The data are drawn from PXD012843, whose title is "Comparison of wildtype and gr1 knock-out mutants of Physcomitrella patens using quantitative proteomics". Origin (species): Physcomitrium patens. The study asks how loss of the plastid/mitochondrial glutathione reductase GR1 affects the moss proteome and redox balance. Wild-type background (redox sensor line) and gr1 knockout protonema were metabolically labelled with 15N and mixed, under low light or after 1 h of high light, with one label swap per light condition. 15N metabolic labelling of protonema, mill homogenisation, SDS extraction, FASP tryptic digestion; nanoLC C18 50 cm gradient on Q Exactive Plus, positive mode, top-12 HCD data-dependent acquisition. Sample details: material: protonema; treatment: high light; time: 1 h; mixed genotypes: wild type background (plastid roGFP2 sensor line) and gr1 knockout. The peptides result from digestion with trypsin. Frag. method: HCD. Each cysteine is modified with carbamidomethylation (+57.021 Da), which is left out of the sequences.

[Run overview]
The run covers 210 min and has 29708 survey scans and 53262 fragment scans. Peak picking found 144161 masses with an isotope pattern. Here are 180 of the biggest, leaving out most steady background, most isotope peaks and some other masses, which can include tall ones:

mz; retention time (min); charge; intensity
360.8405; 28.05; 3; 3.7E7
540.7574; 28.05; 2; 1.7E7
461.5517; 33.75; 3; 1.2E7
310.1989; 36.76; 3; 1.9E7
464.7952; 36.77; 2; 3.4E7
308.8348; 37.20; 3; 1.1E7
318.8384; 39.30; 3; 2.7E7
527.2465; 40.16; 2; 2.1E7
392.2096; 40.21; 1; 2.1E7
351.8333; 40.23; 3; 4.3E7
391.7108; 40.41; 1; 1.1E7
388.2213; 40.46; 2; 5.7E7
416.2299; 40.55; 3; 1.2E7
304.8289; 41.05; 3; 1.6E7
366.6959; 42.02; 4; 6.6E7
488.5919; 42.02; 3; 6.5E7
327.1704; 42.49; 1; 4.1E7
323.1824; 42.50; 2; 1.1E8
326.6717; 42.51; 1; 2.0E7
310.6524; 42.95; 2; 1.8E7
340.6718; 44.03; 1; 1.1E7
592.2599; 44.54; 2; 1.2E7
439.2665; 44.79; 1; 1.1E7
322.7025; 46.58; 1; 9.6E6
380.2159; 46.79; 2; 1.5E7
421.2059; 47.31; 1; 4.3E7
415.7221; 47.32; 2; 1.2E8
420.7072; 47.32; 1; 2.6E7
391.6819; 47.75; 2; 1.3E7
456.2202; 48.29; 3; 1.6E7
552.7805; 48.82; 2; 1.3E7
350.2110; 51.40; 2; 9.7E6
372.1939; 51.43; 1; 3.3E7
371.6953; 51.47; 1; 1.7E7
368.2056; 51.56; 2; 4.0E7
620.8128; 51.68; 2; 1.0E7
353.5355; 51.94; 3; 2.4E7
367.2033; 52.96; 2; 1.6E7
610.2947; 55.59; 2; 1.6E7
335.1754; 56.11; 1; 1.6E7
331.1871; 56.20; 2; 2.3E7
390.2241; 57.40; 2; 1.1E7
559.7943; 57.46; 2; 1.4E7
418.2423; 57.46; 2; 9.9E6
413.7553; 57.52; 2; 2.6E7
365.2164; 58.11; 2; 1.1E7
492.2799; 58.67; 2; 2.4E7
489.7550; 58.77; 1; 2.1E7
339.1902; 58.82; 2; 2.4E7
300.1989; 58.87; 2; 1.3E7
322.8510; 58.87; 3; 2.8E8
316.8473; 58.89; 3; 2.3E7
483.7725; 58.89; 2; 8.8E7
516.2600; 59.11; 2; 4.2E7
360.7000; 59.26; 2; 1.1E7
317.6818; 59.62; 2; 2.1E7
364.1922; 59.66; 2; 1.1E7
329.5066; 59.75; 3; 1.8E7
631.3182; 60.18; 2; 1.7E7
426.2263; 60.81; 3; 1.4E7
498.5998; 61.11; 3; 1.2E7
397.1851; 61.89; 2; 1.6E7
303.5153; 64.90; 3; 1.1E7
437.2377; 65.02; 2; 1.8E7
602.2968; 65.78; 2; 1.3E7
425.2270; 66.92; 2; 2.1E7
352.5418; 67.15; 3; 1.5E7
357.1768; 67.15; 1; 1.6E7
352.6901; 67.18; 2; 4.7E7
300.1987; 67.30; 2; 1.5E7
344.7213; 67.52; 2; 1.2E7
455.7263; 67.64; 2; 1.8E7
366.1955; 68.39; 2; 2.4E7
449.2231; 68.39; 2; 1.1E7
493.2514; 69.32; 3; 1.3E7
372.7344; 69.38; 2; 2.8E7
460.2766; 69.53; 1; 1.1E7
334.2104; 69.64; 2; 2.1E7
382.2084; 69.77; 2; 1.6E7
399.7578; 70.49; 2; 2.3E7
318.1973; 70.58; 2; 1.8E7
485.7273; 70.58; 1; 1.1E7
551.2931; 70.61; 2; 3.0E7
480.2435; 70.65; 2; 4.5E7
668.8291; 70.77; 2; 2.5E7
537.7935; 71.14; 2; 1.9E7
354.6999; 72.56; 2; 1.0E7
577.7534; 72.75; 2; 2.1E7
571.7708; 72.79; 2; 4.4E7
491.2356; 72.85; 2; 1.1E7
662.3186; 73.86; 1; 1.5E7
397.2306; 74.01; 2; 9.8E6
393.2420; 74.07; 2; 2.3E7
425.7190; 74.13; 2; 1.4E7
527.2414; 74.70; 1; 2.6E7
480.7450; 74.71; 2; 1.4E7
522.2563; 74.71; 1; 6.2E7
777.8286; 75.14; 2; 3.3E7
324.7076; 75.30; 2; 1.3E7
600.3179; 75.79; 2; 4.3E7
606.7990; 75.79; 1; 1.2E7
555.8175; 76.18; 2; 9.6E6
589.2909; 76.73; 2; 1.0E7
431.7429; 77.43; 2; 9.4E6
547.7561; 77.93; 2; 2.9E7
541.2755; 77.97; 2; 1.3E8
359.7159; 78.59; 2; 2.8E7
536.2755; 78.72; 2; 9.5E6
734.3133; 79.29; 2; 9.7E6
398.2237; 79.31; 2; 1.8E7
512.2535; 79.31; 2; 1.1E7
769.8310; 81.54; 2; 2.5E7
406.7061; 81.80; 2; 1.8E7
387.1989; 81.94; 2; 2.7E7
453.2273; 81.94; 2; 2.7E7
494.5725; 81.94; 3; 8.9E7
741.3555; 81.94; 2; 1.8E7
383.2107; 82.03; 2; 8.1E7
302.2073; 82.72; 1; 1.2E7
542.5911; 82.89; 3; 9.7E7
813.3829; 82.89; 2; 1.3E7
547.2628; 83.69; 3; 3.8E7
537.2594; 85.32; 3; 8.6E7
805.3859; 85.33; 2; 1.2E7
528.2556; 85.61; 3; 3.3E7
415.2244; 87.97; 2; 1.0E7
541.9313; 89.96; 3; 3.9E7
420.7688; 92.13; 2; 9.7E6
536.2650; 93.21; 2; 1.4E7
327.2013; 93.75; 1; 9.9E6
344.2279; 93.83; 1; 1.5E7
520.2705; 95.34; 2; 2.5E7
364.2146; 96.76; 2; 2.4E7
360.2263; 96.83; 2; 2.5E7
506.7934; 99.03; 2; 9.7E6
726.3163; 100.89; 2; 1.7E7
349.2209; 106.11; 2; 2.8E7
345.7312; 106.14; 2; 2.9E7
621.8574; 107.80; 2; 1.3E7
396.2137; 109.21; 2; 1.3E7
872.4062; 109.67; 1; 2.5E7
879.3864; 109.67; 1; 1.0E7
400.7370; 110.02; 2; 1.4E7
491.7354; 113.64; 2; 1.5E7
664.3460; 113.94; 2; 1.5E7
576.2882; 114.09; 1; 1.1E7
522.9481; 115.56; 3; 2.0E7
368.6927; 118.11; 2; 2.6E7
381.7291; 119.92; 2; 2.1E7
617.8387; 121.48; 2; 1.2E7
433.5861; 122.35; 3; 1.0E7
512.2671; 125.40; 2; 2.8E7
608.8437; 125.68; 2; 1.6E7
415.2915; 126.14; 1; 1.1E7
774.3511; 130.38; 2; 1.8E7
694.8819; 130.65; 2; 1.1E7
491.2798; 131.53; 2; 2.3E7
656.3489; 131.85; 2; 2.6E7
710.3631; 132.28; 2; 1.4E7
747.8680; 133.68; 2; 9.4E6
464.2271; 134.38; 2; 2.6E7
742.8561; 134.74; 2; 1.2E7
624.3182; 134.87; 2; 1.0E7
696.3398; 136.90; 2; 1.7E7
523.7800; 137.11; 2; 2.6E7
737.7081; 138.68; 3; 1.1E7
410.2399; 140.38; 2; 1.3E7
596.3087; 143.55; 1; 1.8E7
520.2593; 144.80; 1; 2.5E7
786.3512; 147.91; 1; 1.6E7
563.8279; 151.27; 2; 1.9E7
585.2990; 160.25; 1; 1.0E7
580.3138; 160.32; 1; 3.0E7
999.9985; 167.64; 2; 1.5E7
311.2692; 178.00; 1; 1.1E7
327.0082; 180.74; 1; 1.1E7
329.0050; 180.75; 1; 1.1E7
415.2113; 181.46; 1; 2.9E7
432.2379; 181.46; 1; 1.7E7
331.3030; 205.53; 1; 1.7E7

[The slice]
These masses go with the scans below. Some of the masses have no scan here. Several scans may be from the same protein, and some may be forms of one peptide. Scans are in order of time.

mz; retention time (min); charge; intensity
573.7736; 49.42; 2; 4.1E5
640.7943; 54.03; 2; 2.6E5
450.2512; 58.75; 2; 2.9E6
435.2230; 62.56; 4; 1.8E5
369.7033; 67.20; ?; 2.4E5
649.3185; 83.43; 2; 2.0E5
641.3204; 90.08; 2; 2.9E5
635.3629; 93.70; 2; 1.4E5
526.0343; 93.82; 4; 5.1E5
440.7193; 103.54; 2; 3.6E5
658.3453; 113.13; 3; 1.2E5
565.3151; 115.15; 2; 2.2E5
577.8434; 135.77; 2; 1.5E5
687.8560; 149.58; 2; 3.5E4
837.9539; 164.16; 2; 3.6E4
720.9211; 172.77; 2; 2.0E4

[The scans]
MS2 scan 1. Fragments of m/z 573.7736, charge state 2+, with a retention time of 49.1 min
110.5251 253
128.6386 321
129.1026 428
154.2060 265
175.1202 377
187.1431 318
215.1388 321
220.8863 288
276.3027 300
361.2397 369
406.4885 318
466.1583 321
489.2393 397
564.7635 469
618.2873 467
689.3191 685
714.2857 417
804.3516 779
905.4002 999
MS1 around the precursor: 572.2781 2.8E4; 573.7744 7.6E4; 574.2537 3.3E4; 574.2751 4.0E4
Putative peptide: AGLTDAEGEQR
Estimated probability: 99%
Other candidates: none in contention
From: a variant or close relative of Plasma membrane ATPase (LOC112290448, A0A2K1JL92)
Fragment ions:
- 175.1202: y1 +R
- 489.2393: y4 +GEQ
- 618.2873: y5 +E
- 689.3191: y6 +A
- 804.3516: y7 +D
- 905.4002: y8 +T
- 564.7635: parent-H2O^2+
- 187.1431: int LT-CO
- 215.1388: int LT

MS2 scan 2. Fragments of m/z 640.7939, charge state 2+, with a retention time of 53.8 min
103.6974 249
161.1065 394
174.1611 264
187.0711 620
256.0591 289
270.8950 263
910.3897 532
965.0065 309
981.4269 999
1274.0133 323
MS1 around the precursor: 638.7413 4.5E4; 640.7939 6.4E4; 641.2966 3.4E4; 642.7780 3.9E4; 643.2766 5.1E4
Putative peptide: DAIASDNTQSMK
Estimated probability: 90%
Other candidates: none in contention
From: Uncharacterized protein (LOC112284738, A0A2K1KBS1)
Fragment ions:
- 910.3897: y8
- 981.4269: y9 +A
- 187.0711: b2 +DA

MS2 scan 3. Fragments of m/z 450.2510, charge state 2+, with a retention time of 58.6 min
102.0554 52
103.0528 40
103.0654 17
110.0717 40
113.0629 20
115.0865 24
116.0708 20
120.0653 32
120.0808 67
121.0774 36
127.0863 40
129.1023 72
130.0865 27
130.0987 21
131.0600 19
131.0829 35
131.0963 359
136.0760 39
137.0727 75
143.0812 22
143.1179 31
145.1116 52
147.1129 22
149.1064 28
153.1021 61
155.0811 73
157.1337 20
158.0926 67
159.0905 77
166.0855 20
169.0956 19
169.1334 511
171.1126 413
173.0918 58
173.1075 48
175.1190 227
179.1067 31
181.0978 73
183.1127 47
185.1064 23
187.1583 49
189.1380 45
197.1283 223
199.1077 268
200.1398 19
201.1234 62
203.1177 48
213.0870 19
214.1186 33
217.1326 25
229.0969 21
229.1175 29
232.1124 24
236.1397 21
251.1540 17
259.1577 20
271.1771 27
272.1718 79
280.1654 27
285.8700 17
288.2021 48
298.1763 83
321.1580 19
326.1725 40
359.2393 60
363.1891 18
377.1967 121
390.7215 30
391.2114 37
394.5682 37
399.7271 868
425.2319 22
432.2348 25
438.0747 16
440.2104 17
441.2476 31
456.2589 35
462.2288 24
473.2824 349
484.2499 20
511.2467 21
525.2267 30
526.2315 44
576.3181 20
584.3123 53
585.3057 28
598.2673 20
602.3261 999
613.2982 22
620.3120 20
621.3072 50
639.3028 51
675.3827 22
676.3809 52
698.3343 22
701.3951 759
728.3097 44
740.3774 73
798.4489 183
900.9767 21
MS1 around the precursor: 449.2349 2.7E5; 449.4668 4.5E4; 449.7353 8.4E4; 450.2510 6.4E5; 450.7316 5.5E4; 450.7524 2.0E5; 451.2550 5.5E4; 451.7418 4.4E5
Putative peptide: TPVENALR
Estimated probability: 99%
Other candidates: none in contention
From: Uncharacterized protein (LOC112284738, A0A2K1KBS1)
Fragment ions:
- 175.1190: y1 +R
- 288.2021: y2 +L
- 359.2393: y3 +A
- 473.2824: y4 +N
- 602.3261: y5 +E
- 701.3951: y6 +V
- 798.4489: y7 +P
- 399.7271: y7^2+
- 199.1077: b2 +TP
- 298.1763: b3 +V
- 158.0926: y1-NH3
- 271.1771: y2-NH3
- 456.2589: y4-NH3
- 584.3123: y5-H2O
- 390.7215: y7-H2O^2+
- 391.2114: y7-NH3^2+
- 181.0978: b2-H2O
- 280.1654: b3-H2O
- 171.1126: a2
- 441.2476: parent-H2O^2+
- 169.1334: int PV-CO
- 197.1283: int PV
- 201.1234: int VE-CO
- 229.1175: int VE
- 326.1725: int PVE
- 102.0554: E immonium

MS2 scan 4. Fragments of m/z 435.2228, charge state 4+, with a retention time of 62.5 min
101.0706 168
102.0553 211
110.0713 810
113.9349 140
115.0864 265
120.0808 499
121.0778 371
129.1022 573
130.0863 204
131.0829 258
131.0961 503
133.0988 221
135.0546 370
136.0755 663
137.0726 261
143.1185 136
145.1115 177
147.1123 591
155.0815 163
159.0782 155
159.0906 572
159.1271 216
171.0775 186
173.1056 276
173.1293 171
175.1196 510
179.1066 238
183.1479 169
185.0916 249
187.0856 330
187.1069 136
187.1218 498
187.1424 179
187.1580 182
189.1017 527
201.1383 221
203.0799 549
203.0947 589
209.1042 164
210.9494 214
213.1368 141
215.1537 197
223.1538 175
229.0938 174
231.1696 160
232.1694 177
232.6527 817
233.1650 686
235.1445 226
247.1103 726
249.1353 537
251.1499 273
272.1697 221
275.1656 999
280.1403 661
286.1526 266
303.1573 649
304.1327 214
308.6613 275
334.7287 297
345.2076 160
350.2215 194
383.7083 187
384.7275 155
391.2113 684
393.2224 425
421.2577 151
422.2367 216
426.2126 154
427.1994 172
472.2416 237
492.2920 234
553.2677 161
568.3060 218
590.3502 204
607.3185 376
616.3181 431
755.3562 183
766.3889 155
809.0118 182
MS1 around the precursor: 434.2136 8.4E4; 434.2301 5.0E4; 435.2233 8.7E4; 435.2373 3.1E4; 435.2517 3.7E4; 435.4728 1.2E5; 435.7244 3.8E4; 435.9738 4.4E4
Putative peptide: AAHLVDSTNNVGHFQK
Estimated probability: 99%
Other candidates: none in contention
From: Plasma membrane ATPase (LOC112290448, A0A2K1JL92)
Fragment ions:
- 147.1123: y1 +K
- 422.2367: y3 +FQ
- 187.1069: y4^3+ +H
- 616.3181: y5 +G
- 308.6613: y5^2+
- 472.2416: y8^2+ +NNV
- 280.1403: b3 +AAH
- 393.2224: b4 +L
- 492.2920: b5 +V
- 607.3185: b6 +D
- 129.1022: y1-H2O
- 130.0863: y1-NH3
- 553.2677: b11-NH3^2+
- 115.0864: a2
- 421.2577: int AHLV
- 101.0706: Q immonium
- 110.0713: H immonium
- 120.0808: F immonium

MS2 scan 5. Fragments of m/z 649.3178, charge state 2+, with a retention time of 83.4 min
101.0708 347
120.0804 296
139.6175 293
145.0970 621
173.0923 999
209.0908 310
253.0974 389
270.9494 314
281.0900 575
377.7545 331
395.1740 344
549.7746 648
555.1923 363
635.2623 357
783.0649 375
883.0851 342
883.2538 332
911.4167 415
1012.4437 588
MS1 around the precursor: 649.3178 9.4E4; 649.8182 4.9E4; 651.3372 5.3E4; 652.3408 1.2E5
Putative peptide: TAITYIDNSDGK
Estimated probability: 90%
Other candidates: none in contention
From: Plasma membrane ATPase (LOC112290448, A0A2K1JL92)
Fragment ions:
- 635.2623: y6
- 911.4167: y8 +YI
- 1012.4437: y9 +T
- 173.0923: b2 +TA
- 145.0970: a2

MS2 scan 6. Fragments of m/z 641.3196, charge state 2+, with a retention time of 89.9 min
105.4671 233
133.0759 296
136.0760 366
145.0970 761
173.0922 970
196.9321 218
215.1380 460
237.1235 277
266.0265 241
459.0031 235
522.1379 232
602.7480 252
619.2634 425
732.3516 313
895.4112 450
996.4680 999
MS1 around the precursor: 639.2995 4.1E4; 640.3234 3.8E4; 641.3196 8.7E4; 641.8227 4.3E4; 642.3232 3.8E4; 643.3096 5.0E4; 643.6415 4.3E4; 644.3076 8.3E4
Putative peptide: TAITYIDNADGK
Estimated probability: 90%
Other candidates: none in contention
From: a variant or close relative of Plasma membrane ATPase (LOC112290448, A0A2K1JL92)
Fragment ions:
- 619.2634: y6
- 732.3516: y7 +I
- 895.4112: y8 +Y
- 996.4680: y9 +T
- 173.0922: b2 +TA
- 145.0970: a2
- 215.1380: int IT
- 136.0760: Y immonium

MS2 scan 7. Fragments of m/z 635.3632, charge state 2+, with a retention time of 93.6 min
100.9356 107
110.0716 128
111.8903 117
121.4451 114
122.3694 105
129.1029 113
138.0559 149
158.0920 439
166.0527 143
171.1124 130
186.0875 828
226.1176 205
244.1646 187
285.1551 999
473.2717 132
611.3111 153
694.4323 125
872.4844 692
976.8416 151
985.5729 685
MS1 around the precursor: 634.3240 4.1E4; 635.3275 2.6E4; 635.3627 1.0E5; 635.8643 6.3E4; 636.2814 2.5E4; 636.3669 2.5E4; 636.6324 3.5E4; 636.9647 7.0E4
Putative peptide: NAVIGATIGGTAPK
Estimated probability: 90%
Other candidates: none in contention
From: Uncharacterized protein (LOC112288087, A0A2K1JXR7)
Fragment ions:
- 244.1646: y2 +PK
- 473.2717: y5 +GTA
- 872.4844: y10
- 985.5729: y11 +I
- 186.0875: b2 +NA
- 285.1551: b3 +V
- 129.1029: y1-H2O
- 158.0920: a2
- 171.1124: int AV

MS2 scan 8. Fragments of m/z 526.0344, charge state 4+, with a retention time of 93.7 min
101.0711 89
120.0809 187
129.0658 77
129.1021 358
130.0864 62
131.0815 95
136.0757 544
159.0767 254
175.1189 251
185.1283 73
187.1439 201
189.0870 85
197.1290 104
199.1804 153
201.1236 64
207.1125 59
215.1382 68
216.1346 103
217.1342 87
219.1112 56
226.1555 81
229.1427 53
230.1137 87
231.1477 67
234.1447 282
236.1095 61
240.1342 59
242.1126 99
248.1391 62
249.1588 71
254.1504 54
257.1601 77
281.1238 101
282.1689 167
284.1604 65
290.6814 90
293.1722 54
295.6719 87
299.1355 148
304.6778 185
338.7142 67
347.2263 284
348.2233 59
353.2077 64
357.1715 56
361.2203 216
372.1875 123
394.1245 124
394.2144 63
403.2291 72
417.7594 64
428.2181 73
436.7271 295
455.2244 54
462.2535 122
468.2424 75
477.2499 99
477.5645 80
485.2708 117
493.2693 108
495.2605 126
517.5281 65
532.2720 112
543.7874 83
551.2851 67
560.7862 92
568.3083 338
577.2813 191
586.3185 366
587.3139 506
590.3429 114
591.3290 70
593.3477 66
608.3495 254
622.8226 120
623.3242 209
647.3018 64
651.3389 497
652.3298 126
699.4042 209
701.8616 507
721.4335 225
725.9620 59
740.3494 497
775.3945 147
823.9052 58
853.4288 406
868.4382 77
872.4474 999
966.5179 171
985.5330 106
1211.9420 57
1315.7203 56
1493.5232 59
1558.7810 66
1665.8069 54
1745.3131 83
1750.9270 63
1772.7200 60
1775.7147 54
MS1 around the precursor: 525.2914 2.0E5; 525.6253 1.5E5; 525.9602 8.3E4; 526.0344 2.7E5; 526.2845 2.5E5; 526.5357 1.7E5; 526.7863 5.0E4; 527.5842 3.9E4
Putative peptide: KQDITITGASTLPKDEVER
Estimated probability: 99%
Other candidates: none in contention
From: Uncharacterized protein (LOC112284738, A0A2K1KBS1)
Fragment ions:
- 175.1189: y1 +R
- 403.2291: y3 +VE
- 532.2720: y4 +E
- 647.3018: y5 +D
- 775.3945: y6 +K
- 872.4474: y7 +P
- 436.7271: y7^2+
- 985.5330: y8 +L
- 493.2693: y8^2+
- 543.7874: y9^2+ +T
- 587.3139: y10^2+ +S
- 622.8226: y11^2+ +A
- 651.3389: y12^2+ +G
- 701.8616: y13^2+ +T
- 468.2424: y13^3+
- 257.1601: b2 +KQ
- 372.1875: b3 +D
- 485.2708: b4 +I
- 586.3185: b5 +T
- 699.4042: b6 +I
- 428.2181: y7-NH3^2+
- 240.1342: b2-NH3
- 120.0809: b2-H2O^2+
- 568.3083: b5-H2O
- 230.1137: int TGA
- 101.0711: Q immonium
Another precursor seems to contribute: KQHTLIIYDDLSK [z=3] - y2 234.1447, y3 347.2263, y4 462.2535, y5 577.2813, b5 608.3495, b6 721.4335, y6 740.3494, y7 853.4288, y8 966.5179

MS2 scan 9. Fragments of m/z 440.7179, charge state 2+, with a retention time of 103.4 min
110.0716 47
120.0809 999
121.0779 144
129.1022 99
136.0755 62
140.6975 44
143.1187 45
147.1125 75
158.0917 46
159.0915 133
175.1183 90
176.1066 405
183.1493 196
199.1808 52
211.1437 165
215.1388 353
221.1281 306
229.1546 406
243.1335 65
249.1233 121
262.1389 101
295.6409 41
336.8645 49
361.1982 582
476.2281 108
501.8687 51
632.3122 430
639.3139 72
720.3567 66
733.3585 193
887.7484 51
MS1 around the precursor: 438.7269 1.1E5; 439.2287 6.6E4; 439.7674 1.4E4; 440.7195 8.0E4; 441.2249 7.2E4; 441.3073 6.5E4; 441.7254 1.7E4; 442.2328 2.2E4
Putative peptide: FTGVDWR
Estimated probability: 99%
Other candidates: none in contention
From: Eukaryotic translation initiation factor 3 subunit D (LOC112290425, A0A7I4APD6)
Fragment ions:
- 175.1183: y1 +R
- 361.1982: y2 +W
- 476.2281: y3 +D
- 632.3122: y5 +GV
- 733.3585: y6 +T
- 249.1233: b2 +FT
- 158.0917: y1-NH3
- 221.1281: a2
- 120.0809: F immonium
- 159.0915: W immonium

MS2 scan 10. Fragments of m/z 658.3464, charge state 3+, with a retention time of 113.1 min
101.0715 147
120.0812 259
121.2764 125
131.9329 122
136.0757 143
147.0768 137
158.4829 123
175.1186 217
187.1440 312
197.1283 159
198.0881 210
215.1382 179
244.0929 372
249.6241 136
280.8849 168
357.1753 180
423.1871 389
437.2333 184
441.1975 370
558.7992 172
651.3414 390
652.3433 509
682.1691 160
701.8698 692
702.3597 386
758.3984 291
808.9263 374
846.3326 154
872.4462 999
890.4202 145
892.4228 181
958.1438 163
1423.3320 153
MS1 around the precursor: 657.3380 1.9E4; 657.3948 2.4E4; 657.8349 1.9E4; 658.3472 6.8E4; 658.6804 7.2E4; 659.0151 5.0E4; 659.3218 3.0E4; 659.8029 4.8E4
Relative to scan 8, this peptide measures about 128.09 Da lighter. The peaks in common include scan 8's y1, y7, y12^2+ and y13^2+. Shifted by that mass: scan 8's b3 to 244.0929 (b2 here), b4 to 357.1753 (b3 here).
Putative peptide: QDITITGASTLPKDEVER
Estimated probability: 90%
Other candidates: none in contention
From: Uncharacterized protein (LOC112284738, A0A2K1KBS1)
Fragment ions:
- 175.1186: y1 +R
- 872.4462: y7
- 651.3414: y12^2+
- 701.8698: y13^2+ +T
- 758.3984: y14^2+ +I
- 808.9263: y15^2+ +T
- 244.0929: b2 +QD
- 357.1753: b3 +I
- 441.1975: b4-NH3
- 101.0715: a1
- 652.3433: parent-H2O^3+
- 187.1440: int IT-CO
- 197.1283: int IT-H2O
- 215.1382: int IT

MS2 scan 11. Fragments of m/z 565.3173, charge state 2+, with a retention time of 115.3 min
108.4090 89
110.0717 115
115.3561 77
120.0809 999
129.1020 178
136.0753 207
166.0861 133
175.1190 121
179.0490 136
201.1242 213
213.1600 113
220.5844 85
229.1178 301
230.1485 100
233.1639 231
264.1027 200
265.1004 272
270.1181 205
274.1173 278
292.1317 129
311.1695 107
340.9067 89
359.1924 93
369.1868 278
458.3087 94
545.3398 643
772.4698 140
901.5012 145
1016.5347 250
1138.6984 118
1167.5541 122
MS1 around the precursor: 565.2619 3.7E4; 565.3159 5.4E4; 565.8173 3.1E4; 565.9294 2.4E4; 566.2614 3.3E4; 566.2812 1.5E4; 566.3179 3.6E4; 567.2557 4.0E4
Putative peptide: LDENISLVAR
Estimated probability: 99%
Other candidates: none in contention
From: Eukaryotic translation initiation factor 3 subunit D (LOC112290425, A0A7I4APD6)
Fragment ions:
- 175.1190: y1 +R
- 458.3087: y4 +LVA
- 545.3398: y5 +S
- 772.4698: y7 +NI
- 901.5012: y8 +E
- 1016.5347: y9 +D
- 229.1178: b2 +LD
- 201.1242: a2

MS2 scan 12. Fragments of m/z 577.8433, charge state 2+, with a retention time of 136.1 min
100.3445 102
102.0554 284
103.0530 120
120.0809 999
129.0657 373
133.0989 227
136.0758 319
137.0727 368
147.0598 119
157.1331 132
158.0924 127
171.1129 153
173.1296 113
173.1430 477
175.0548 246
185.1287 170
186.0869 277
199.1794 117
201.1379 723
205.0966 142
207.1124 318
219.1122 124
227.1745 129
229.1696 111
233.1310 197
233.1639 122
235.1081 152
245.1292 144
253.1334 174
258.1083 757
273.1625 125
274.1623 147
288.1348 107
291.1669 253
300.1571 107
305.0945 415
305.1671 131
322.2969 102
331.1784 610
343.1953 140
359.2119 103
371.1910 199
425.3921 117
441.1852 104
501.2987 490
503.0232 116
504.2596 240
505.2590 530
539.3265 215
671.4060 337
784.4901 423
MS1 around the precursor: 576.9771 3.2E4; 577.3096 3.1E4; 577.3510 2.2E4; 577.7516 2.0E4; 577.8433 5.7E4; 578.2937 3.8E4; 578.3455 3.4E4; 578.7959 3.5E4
Putative peptide: AGEIIGIPIGSK
Estimated probability: 95%
Other candidates: none in contention
From: fumarate hydratase (LOC112276185, A9S5C6)
Fragment ions:
- 291.1669: y3 +GSK
- 501.2987: y5 +PI
- 671.4060: y7 +GI
- 784.4901: y8 +I
- 129.0657: b2 +AG
- 258.1083: b3 +E
- 371.1910: b4 +I
- 343.1953: a4
- 300.1571: int GEI
- 102.0554: E immonium

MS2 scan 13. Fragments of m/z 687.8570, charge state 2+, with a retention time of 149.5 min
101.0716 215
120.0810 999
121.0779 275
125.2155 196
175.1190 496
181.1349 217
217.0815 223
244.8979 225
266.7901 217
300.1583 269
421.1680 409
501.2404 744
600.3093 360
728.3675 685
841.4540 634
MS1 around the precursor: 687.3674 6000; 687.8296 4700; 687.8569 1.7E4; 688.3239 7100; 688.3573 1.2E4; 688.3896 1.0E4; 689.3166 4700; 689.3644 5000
Putative peptide: DTFGLIQVPNDR
Estimated probability: 99%
Other candidates: none in contention
From: fumarate hydratase (LOC112276185, A9S5C6)
Fragment ions:
- 175.1190: y1 +R
- 501.2404: y4 +PND
- 600.3093: y5 +V
- 728.3675: y6 +Q
- 841.4540: y7 +I
- 217.0815: b2 +DT
- 421.1680: b4 +FG
- 101.0716: Q immonium
- 120.0810: F immonium

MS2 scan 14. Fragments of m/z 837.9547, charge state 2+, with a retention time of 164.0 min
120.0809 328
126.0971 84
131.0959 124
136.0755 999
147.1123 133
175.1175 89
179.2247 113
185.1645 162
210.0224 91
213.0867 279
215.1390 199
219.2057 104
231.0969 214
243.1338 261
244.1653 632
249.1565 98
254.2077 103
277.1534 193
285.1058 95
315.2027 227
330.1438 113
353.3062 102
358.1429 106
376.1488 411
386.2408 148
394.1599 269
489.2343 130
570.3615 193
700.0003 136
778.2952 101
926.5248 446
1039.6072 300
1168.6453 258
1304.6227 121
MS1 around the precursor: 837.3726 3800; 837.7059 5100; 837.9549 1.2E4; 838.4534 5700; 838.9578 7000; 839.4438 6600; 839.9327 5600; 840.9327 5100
Putative peptide: ETYLELDQLALAAPK
Estimated probability: 99%
Other candidates: none in contention
From: protein-serine/threonine phosphatase (LOC112284734, A9SWS6)
Fragment ions:
- 147.1123: y1 +K
- 244.1653: y2 +P
- 315.2027: y3 +A
- 386.2408: y4 +A
- 570.3615: y6 +AL
- 926.5248: y9 +DQL
- 1039.6072: y10 +L
- 1168.6453: y11 +E
- 231.0969: b2 +ET
- 394.1599: b3 +Y
- 213.0867: b2-H2O
- 376.1488: b3-H2O
- 489.2343: b4-H2O
- 215.1390: int LE-CO
- 243.1338: int LE
- 277.1534: int YL
- 136.0755: Y immonium

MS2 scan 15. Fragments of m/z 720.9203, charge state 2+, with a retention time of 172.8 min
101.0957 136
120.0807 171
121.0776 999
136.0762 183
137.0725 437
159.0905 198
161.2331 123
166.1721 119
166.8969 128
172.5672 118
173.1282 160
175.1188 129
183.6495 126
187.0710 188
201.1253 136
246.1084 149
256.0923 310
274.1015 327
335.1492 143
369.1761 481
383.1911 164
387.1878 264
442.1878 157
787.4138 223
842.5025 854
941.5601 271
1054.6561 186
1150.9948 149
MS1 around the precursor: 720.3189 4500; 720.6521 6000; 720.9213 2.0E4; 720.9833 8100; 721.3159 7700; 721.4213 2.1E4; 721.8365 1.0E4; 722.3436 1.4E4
Putative peptide: DASILVPGDIISIK
Estimated probability: 90%
Other candidates: none in contention
From: a variant or close relative of Plasma membrane ATPase (LOC112290448, A0A2K1JL92)
Fragment ions:
- 842.5025: y8
- 941.5601: y9 +V
- 1054.6561: y10 +L
- 187.0710: b2 +DA
- 274.1015: b3 +S
- 387.1878: b4 +I
- 256.0923: b3-H2O
- 369.1761: b4-H2O
- 246.1084: a3
- 173.1282: int SI-CO
- 201.1253: int SI
- 383.1911: int PGDI

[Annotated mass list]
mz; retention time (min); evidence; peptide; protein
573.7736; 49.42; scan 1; AGLTDAEGEQR; a variant or close relative of Plasma membrane ATPase (A0A2K1JL92)
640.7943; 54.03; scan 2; DAIASDNTQSMK; Uncharacterized protein (A0A2K1KBS1)
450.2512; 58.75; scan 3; TPVENALR; Uncharacterized protein (A0A2K1KBS1)
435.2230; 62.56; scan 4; AAHLVDSTNNVGHFQK; Plasma membrane ATPase (A0A2K1JL92)
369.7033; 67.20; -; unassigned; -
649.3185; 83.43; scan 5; TAITYIDNSDGK; Plasma membrane ATPase (A0A2K1JL92)
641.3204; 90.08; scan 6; TAITYIDNADGK; a variant or close relative of Plasma membrane ATPase (A0A2K1JL92)
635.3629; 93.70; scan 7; NAVIGATIGGTAPK; Uncharacterized protein (A0A2K1JXR7)
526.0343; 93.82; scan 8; KQDITITGASTLPKDEVER; Uncharacterized protein (A0A2K1KBS1)
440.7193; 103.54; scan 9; FTGVDWR; Eukaryotic translation initiation factor 3 subunit D (A0A7I4APD6)
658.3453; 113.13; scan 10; QDITITGASTLPKDEVER; Uncharacterized protein (A0A2K1KBS1)
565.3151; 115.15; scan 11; LDENISLVAR; Eukaryotic translation initiation factor 3 subunit D (A0A7I4APD6)
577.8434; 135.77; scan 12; AGEIIGIPIGSK; fumarate hydratase (A9S5C6)
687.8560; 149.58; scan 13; DTFGLIQVPNDR; fumarate hydratase (A9S5C6)
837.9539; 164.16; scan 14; ETYLELDQLALAAPK; protein-serine/threonine phosphatase (A9SWS6)
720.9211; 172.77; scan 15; DASILVPGDIISIK; a variant or close relative of Plasma membrane ATPase (A0A2K1JL92)

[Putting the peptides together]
- Scans 1, 4, 5, 6 and 15: 5 peptides of Plasma membrane ATPase (LOC112290448, A0A2K1JL92) or of its close relatives.
- Scans 2, 3, 8 and 10: 4 peptides of Uncharacterized protein (LOC112284738, A0A2K1KBS1). These scans cover residues 390-397, 568-586 and 646-657 of its 714 residues.
- Scans 9 and 11: 2 peptides of Eukaryotic translation initiation factor 3 subunit D (LOC112290425, A0A7I4APD6). These scans cover residues 352-361 and 389-395 of its 554 residues.
- Scans 12 and 13: 2 peptides of fumarate hydratase (LOC112276185, A9S5C6). These scans cover residues 46-57 and 152-163 of its 500 residues.